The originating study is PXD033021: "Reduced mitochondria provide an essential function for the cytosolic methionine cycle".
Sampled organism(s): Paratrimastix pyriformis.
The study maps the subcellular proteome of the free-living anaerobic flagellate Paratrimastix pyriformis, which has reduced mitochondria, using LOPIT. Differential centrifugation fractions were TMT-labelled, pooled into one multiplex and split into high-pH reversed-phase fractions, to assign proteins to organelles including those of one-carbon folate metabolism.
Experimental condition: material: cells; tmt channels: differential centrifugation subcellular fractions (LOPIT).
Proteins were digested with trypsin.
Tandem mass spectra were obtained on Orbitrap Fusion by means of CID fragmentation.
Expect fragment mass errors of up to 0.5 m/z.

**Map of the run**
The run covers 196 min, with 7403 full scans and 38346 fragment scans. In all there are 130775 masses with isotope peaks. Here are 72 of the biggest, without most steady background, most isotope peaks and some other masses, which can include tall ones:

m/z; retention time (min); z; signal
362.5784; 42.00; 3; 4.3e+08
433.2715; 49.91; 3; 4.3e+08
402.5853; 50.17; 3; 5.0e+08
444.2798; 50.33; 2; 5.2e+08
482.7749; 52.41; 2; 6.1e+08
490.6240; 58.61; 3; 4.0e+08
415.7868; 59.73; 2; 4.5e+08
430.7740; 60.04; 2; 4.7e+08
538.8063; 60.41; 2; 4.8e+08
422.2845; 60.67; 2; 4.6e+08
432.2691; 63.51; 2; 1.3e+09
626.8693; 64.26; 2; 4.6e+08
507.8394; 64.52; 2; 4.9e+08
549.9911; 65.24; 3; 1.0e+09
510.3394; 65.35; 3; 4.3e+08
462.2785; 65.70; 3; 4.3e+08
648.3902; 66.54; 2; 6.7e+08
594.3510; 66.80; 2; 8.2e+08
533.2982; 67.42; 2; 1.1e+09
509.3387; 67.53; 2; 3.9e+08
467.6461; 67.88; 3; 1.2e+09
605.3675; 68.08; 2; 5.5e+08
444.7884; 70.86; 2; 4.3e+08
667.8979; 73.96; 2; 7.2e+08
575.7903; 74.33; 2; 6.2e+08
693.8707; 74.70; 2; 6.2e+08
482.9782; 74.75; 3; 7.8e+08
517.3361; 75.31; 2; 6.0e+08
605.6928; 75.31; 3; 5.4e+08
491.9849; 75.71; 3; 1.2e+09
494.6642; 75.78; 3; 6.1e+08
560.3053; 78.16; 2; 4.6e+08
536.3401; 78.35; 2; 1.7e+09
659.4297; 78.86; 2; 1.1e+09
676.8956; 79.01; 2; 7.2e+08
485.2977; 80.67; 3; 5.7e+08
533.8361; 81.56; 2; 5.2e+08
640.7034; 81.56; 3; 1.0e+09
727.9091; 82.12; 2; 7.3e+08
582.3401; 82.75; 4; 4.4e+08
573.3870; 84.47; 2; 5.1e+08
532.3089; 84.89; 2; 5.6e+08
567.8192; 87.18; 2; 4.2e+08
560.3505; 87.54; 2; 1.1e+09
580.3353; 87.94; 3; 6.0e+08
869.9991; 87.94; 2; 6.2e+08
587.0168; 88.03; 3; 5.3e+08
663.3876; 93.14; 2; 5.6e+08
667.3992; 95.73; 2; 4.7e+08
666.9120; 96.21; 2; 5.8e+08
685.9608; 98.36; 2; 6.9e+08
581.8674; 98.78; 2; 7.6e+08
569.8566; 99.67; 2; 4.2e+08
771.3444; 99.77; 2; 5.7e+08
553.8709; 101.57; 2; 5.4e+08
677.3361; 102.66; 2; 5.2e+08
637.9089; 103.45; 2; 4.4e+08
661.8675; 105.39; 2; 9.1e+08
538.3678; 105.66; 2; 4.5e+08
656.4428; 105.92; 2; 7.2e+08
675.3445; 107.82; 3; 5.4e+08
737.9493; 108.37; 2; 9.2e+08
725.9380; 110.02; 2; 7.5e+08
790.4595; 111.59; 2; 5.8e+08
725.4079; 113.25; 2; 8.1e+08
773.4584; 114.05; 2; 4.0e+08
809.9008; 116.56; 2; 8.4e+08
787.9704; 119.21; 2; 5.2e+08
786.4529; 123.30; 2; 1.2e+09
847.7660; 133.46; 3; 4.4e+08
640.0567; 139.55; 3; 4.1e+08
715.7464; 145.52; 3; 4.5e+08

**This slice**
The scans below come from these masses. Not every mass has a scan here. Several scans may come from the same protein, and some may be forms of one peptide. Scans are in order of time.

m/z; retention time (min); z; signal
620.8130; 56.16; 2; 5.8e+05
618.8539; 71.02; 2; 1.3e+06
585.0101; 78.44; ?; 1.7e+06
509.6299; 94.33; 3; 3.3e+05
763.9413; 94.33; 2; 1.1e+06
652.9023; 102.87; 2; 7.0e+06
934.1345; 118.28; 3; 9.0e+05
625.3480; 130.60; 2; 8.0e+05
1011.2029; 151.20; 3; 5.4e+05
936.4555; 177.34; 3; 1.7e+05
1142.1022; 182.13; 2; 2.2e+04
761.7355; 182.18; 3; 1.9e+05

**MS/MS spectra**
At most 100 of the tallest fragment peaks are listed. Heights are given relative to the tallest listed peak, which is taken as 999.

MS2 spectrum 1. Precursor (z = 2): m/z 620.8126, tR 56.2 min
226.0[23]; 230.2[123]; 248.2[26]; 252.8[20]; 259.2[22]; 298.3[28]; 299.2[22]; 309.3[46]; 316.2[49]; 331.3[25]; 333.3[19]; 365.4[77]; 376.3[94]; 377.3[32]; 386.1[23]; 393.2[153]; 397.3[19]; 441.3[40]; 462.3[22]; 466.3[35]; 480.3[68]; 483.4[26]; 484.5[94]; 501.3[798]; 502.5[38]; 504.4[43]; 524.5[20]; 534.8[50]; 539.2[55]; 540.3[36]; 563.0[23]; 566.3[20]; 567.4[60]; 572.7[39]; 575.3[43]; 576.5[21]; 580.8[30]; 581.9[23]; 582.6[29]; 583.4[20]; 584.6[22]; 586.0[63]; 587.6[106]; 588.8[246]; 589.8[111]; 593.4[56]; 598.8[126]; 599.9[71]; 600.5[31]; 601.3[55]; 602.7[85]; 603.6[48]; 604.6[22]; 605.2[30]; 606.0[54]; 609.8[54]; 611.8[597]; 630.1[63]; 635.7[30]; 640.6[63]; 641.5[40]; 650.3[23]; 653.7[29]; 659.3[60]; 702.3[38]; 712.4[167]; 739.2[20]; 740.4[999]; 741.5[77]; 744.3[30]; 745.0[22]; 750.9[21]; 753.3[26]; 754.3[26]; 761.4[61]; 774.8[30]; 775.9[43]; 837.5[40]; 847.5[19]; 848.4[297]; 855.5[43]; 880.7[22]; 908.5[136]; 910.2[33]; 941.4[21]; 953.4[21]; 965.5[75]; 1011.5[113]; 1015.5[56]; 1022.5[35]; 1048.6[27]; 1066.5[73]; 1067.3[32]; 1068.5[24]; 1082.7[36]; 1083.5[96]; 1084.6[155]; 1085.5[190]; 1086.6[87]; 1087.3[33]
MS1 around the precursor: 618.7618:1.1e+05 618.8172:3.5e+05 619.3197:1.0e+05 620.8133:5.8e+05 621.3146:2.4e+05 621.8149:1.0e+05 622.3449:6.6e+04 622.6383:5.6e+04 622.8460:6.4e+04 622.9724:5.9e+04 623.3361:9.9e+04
Peptide matches:
#1 [+229.1629]-YSMEPAGTR - 99%
Protein: peptidylprolyl isomerase (PAPYR_7939, A0ABQ8UD62)
Peak assignments: y3 333.3; b1 393.2; b2-H2O 462.3; b2 480.3; y5 501.3; y5 isotope 502.5; b3-H2O 593.4; precursor-H2O 2+ 611.8; a4 712.4; b4 740.4; b4 isotope 741.5; y7 761.4; b5 837.5; y8 848.4; b6 908.5; b7 965.5; b8-H2O 1048.6; b8 1066.5; b8 isotope 1067.3

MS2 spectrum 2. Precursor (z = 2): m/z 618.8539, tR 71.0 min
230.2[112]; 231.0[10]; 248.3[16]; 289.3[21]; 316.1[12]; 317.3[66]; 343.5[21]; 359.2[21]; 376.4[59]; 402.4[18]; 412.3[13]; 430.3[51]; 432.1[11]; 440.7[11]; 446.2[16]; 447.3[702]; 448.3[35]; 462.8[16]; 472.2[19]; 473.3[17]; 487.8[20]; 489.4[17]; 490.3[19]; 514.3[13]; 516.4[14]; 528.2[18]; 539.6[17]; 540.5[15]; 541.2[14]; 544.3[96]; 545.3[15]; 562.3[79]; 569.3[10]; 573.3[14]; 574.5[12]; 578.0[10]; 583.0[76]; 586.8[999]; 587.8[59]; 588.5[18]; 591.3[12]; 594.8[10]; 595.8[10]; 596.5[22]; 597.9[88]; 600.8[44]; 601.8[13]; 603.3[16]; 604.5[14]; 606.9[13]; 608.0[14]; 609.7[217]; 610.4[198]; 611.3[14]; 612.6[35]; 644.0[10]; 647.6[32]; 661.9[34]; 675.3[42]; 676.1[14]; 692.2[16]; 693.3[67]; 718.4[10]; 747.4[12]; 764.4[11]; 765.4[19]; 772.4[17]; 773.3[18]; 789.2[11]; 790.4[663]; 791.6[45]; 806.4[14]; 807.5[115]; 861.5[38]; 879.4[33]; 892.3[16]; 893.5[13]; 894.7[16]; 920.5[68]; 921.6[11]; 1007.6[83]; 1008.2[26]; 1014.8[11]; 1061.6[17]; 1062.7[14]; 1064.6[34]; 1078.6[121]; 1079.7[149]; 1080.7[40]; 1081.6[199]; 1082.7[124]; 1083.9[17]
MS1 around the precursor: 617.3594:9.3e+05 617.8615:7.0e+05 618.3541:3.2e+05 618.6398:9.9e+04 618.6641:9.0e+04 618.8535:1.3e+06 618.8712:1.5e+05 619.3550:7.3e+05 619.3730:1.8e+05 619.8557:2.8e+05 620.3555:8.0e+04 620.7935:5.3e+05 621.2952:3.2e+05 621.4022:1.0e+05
Peptide matches:
#1 [+229.1629]-SLNMDAK[+229.1629] - 99%
Protein: non-specific serine/threonine protein kinase (PAPYR_9406, A0ABQ8UE45)
Peak assignments: a1 289.3; b1 317.3; y1-NH3 359.2; y1 376.4; y2 447.3; y2 isotope 448.3; b3 544.3; y3 562.3; precursor-H2O 2+ 609.7; y4 693.3; b5 790.4; b5 isotope 791.6; y5 807.5; b6 861.5; y6 920.5; y6 isotope 921.6

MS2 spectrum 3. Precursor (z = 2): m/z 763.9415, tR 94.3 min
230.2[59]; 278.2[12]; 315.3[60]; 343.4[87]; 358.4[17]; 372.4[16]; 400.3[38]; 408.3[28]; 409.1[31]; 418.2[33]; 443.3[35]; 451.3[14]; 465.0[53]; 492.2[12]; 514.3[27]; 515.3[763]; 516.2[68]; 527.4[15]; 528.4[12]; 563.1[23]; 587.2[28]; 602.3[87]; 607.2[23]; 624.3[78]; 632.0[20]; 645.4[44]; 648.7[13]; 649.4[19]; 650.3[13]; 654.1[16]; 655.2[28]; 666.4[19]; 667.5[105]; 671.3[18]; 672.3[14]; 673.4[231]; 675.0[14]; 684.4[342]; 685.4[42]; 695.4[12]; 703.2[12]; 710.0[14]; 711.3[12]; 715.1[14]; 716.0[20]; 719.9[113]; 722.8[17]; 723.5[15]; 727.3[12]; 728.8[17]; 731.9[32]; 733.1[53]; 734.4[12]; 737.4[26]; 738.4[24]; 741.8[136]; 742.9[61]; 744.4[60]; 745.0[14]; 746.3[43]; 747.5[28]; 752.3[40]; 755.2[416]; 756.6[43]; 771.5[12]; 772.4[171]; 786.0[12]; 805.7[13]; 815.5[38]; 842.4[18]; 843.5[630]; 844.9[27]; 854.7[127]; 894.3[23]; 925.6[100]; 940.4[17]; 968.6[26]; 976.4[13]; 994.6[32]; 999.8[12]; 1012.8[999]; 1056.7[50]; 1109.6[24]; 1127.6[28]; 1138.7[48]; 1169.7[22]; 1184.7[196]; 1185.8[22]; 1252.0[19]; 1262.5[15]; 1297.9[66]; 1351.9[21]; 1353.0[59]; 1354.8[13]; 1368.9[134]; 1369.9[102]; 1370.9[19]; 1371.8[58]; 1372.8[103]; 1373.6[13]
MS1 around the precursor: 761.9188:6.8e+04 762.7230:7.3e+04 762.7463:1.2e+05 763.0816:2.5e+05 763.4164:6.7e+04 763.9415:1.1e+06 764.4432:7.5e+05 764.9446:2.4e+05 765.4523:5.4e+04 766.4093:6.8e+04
Peptide matches:
#1 [+229.1629]-LGDSAVAPPTLTR - 99%
Protein: Multi antimicrobial extrusion (PAPYR_9312, A0ABQ8U8N9)
Peak assignments: a1 315.3; b1 343.4; b2 400.3; b3 515.3; b3 isotope 516.2; b4 602.3; a5 645.4; y6-NH3 667.5; b5 673.4; y6 684.4; y6 isotope 685.4; y7-H2O 737.4; precursor-H2O 2+ 755.2; b6 772.4; a7 815.5; b7 843.5; y8 854.7; y9 925.6; y10-H2O 994.6; y10 1012.8; y11-H2O 1109.6; y11 1127.6; b10 1138.7; y12 1184.7; y12 isotope 1185.8; b12 1353.0

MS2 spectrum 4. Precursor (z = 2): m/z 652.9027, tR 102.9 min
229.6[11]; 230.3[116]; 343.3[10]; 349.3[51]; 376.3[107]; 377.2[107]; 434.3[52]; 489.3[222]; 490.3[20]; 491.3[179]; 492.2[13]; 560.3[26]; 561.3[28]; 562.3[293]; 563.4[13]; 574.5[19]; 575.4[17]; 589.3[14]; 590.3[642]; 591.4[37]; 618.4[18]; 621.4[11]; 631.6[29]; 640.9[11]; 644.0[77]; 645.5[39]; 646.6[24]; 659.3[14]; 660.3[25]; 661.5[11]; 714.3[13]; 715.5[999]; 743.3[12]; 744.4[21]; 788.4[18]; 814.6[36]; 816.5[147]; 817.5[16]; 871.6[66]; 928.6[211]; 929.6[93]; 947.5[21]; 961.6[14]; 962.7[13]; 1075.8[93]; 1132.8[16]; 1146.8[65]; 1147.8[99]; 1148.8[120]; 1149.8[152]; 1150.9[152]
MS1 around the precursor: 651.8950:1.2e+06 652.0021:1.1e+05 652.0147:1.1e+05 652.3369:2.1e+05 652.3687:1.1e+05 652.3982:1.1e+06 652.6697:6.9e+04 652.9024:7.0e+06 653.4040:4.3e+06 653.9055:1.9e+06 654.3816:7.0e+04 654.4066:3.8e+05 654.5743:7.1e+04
Peptide matches:
#1 [+229.1629]-FGGVPELK[+229.1629] - 99%
Protein: O-acetyl-ADP-ribose deacetylase 1 (PAPYR_3896, A0ABQ8UKV7)
Peak assignments: a1 349.3; y1 376.3; b1 377.2; b2 434.3; y2 489.3; y2 isotope 490.3; b3 491.3; b3 isotope 492.2; a4 562.3; b4 590.3; b4 isotope 591.4; y3 618.4; precursor-H2O 2+ 644.0; y4 715.5; y5 814.6; b6 816.5; b6 isotope 817.5; y6 871.6; y7 928.6

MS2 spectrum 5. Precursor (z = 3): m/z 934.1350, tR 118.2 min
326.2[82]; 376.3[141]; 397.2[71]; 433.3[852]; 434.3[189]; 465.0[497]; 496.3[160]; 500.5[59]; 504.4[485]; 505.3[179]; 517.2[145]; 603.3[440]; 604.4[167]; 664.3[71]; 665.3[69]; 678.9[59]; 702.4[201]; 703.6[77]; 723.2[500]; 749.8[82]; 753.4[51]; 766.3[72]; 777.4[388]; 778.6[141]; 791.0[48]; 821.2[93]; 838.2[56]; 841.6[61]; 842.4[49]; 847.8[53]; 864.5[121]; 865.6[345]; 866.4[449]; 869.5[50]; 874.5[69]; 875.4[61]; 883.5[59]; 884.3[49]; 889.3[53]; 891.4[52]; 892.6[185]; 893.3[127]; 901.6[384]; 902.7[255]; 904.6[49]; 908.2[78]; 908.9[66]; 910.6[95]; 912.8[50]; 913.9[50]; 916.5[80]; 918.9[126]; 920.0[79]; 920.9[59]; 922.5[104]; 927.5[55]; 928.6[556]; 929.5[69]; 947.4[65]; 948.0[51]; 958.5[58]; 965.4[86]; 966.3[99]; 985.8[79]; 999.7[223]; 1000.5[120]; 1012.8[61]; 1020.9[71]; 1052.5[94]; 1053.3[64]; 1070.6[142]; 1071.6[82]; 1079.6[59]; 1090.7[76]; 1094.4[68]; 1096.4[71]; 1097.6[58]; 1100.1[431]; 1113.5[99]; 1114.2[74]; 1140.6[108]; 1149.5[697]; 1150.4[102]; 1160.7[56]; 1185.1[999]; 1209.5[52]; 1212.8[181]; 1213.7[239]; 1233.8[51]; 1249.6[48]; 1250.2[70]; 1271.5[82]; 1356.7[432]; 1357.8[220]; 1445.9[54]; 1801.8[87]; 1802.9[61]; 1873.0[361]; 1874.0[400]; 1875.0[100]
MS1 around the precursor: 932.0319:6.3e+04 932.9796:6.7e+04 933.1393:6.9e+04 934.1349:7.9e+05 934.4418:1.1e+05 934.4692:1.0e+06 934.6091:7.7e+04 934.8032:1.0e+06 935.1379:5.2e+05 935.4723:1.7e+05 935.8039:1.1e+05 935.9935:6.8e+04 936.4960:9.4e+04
Peptide matches:
#1 [+229.1629]-DGDFLSTSC[+57.0215]GSPNYAAPEVVAGK[+229.1629] - 99%
Protein: non-specific serine/threonine protein kinase (PAPYR_9406, A0ABQ8UE45)
Peak assignments: y1 376.3; y2 433.3; y2 isotope 434.3; y7 2+ 465.0; y8 2+ 500.5; y3 504.4; y3 isotope 505.3; b3 517.2; y4 603.3; y4 isotope 604.4; b4 664.3; b11 2+ 678.9; y5 702.4; y5 isotope 703.6; y12 2+ 723.2; b5 777.4; b5 isotope 778.6; b6 864.5; b14 2+ 865.6; b15-H2O 2+ 892.6; b15 2+ 901.6; y7-H2O 910.6; y16 2+ 918.9; y7 928.6; y7 isotope 929.5; b7 965.4; y8 999.7; y8 isotope 1000.5; y18 2+ 1012.8; b8 1052.5; b8 isotope 1053.3; y9 1070.6; y9 isotope 1071.6; b19-H2O 2+ 1090.7; b20 2+ 1149.5; b9 1212.8; y10 1233.8; b11 1356.7; b11 isotope 1357.8; b15 1801.8; b15 isotope 1802.9; b16 1873.0; b16 isotope 1874.0

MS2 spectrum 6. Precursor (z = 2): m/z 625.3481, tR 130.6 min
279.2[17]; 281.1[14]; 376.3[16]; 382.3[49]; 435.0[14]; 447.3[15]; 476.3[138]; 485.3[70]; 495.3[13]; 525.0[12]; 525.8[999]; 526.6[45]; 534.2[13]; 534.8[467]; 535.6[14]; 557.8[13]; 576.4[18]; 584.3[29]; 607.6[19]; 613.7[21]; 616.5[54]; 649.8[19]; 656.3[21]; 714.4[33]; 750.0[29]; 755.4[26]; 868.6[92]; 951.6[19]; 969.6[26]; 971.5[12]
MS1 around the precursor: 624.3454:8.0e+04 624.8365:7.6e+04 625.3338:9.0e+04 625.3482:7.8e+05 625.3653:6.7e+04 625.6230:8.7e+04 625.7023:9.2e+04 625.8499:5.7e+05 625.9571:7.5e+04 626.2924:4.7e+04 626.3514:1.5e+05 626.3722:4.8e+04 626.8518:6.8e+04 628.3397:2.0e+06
Peptide matches:
#1 [+229.1629]-DDPVVITVY - 90%
Protein: O-acetyl-ADP-ribose deacetylase 1 (PAPYR_3896, A0ABQ8UKV7)
Peak assignments: y2 281.1; y3 382.3; precursor-H2O 2+ 616.5; b4 656.3; b5 755.4; b6 868.6; b7 969.6

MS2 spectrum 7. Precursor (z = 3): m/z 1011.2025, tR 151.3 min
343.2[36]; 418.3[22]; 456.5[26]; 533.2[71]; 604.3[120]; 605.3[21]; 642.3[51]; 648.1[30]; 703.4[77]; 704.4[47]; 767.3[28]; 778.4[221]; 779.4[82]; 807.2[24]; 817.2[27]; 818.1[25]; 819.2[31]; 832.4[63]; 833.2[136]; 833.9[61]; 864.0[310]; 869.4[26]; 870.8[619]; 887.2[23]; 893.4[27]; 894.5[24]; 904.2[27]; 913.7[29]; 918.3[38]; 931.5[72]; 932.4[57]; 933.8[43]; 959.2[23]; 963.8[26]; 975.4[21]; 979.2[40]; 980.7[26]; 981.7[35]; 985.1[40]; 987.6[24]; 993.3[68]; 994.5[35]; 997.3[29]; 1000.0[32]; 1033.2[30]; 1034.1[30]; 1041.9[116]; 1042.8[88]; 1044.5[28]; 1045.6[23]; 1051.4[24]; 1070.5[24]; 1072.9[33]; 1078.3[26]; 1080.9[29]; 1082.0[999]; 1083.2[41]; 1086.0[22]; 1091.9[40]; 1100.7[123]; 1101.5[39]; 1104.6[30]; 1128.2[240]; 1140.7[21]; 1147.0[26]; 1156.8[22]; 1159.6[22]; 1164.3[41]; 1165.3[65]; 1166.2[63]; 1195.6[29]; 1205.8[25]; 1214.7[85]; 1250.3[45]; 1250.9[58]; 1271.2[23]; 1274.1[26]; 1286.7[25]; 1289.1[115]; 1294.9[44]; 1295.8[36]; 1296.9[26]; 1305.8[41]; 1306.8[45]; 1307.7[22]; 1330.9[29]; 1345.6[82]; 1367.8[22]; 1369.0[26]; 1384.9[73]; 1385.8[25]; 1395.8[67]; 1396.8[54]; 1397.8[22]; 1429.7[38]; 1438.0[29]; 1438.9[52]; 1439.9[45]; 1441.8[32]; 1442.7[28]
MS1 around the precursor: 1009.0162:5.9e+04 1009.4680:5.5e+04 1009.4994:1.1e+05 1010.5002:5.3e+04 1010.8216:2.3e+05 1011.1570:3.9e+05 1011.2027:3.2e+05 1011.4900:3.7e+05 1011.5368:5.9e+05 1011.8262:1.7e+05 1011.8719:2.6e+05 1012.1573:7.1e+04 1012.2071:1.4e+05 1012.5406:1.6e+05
Peptide matches:
#1 [+229.1629]-LLGELDPATVELRPYLEDSFGNPTR - 75%
Protein: peptidylprolyl isomerase (PAPYR_7939, A0ABQ8UD62), if the peptide is right
Peak assignments: b2 456.5; y7 778.4; y7 isotope 779.4; y14 2+ 833.2; b6 870.8; y19 2+ 1082.0; y23 2+ 1289.1; y24 2+ 1345.6; b11 1367.8; y12 1395.8; y12 isotope 1396.8

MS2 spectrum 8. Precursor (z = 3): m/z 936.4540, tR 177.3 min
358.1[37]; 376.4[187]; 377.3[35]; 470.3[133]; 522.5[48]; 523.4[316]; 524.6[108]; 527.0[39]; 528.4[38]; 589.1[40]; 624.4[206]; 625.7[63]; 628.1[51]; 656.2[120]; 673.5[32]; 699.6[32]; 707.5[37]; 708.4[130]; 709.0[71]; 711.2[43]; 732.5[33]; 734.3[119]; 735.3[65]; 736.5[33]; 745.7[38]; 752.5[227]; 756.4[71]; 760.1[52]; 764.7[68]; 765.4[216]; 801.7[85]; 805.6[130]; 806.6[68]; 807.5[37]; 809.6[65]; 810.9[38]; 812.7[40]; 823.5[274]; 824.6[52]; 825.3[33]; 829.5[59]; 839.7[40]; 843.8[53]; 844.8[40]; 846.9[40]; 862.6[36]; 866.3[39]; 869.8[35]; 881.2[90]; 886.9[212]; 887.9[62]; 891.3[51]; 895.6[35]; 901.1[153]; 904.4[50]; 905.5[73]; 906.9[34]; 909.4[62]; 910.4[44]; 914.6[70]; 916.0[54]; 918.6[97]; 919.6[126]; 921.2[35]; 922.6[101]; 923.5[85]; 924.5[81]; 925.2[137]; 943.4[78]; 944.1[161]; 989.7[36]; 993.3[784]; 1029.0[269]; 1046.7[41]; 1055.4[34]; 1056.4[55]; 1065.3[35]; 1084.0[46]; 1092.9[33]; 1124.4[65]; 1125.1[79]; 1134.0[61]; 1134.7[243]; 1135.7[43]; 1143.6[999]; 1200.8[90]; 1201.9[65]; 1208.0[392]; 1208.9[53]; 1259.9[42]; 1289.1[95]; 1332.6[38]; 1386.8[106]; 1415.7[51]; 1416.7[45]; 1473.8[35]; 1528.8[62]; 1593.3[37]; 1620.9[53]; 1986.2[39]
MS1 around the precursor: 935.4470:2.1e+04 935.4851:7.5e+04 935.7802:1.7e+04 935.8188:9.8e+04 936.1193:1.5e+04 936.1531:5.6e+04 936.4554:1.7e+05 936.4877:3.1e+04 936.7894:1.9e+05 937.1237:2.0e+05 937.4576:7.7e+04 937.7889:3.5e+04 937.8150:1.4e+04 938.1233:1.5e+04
Peptide matches:
#1 [+229.1629]-AGQC[+57.0215]DM[+15.9949]FC[+57.0215]EAIEDLVAQTFK[+229.1629] - 99%
Protein: peptidylprolyl isomerase (PAPYR_7939, A0ABQ8UD62)
Peak assignments: y1 376.4; y1 isotope 377.3; y2 523.4; y3 624.4; b10 2+ 708.4; y11 2+ 732.5; y4 752.5; y5 823.5; y5 isotope 824.6; b12 2+ 829.5; b13 2+ 886.9; y6-NH3 905.5; y6 922.6; b14 2+ 943.4; b15 2+ 993.3; b7 1055.4; b19-H2O 2+ 1208.0; b11 1528.8

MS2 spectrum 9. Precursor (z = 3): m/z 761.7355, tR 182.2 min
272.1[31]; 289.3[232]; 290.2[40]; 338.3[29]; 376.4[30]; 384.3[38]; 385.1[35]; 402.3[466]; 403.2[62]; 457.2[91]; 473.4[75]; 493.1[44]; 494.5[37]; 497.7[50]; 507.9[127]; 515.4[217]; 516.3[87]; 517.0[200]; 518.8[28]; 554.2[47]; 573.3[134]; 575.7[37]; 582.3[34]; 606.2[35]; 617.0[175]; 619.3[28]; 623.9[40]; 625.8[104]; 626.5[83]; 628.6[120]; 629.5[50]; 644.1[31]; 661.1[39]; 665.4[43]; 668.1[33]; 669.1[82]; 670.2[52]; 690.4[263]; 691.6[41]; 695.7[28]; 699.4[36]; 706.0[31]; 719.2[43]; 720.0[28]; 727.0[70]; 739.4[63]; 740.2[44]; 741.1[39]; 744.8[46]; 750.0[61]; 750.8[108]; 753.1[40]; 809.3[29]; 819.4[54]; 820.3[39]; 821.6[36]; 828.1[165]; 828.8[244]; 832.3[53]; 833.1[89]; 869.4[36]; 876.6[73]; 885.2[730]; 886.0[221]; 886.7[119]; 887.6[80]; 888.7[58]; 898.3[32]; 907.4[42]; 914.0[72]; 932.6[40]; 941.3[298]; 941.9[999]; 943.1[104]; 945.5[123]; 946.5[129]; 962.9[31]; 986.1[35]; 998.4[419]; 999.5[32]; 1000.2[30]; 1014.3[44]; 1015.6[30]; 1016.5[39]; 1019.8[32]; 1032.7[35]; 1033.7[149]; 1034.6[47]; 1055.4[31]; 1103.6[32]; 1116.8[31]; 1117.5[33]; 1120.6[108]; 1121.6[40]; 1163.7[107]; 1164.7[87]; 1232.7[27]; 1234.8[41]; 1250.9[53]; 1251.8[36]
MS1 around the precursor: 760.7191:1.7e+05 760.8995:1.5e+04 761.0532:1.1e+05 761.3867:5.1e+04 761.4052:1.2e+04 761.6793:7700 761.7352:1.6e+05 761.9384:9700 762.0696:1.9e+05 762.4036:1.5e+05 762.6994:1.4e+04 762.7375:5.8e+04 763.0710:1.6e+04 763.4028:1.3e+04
Peptide matches:
#1 [+229.1629]-NLPDYLSMSFEELILNR - 99%
Protein: non-specific serine/threonine protein kinase (PAPYR_9406, A0ABQ8UE45)
Peak assignments: y2 289.3; y3-H2O 384.3; y3 402.3; y3 isotope 403.2; y4 515.4; y4 isotope 516.3; b8-H2O 2+ 573.3; b9-H2O 2+ 617.0; b9 2+ 625.8; y5 628.6; y5 isotope 629.5; b10-H2O 2+ 690.4; b12 2+ 828.8; b13 2+ 885.2; y15 2+ 914.0; b14 2+ 941.9; b6 945.5; b15 2+ 998.4; b7 1032.7; y8 1033.7; y8 isotope 1034.6; y9 1120.6; y9 isotope 1121.6; b8 1163.7; b8 isotope 1164.7; b9-H2O 1232.7

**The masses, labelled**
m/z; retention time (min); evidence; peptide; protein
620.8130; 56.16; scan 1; [+229.1629]-YSMEPAGTR; peptidylprolyl isomerase (A0ABQ8UD62)
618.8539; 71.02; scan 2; [+229.1629]-SLNMDAK[+229.1629]; non-specific serine/threonine protein kinase (A0ABQ8UE45)
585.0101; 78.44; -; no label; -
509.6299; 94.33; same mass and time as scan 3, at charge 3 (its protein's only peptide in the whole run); [+229.1629]-LGDSAVAPPTLTR; Multi antimicrobial extrusion (A0ABQ8U8N9) (rests on one peptide)
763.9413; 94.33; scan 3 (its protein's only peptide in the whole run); [+229.1629]-LGDSAVAPPTLTR; Multi antimicrobial extrusion (A0ABQ8U8N9) (rests on one peptide)
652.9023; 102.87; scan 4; [+229.1629]-FGGVPELK[+229.1629]; O-acetyl-ADP-ribose deacetylase 1 (A0ABQ8UKV7)
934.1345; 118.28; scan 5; [+229.1629]-DGDFLSTSC[+57.0215]GSPNYAAPEVVAGK[+229.1629]; non-specific serine/threonine protein kinase (A0ABQ8UE45)
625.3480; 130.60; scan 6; [+229.1629]-DDPVVITVY; O-acetyl-ADP-ribose deacetylase 1 (A0ABQ8UKV7)
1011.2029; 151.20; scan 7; [+229.1629]-LLGELDPATVELRPYLEDSFGNPTR (uncertain); peptidylprolyl isomerase (A0ABQ8UD62), if the peptide is right
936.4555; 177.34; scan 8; [+229.1629]-AGQC[+57.0215]DM[+15.9949]FC[+57.0215]EAIEDLVAQTFK[+229.1629]; peptidylprolyl isomerase (A0ABQ8UD62)
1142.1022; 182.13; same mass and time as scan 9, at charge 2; [+229.1629]-NLPDYLSMSFEELILNR; non-specific serine/threonine protein kinase (A0ABQ8UE45)
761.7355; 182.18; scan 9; [+229.1629]-NLPDYLSMSFEELILNR; non-specific serine/threonine protein kinase (A0ABQ8UE45)

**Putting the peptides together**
- Scans 1 and 8: 2 peptides of peptidylprolyl isomerase (PAPYR_7939, A0ABQ8UD62). These scans cover residues 88-107 and 599-607 of its 753 residues. Scan 7 may belong here too.
- Scans 2, 5 and 9: 3 peptides of non-specific serine/threonine protein kinase (PAPYR_9406, A0ABQ8UE45). These scans cover residues 90-96, 202-224 and 307-323 of its 554 residues.
- Scans 4 and 6: 2 peptides of O-acetyl-ADP-ribose deacetylase 1 (PAPYR_3896, A0ABQ8UKV7). These scans cover residues 41-48 and 133-141 of its 144 residues.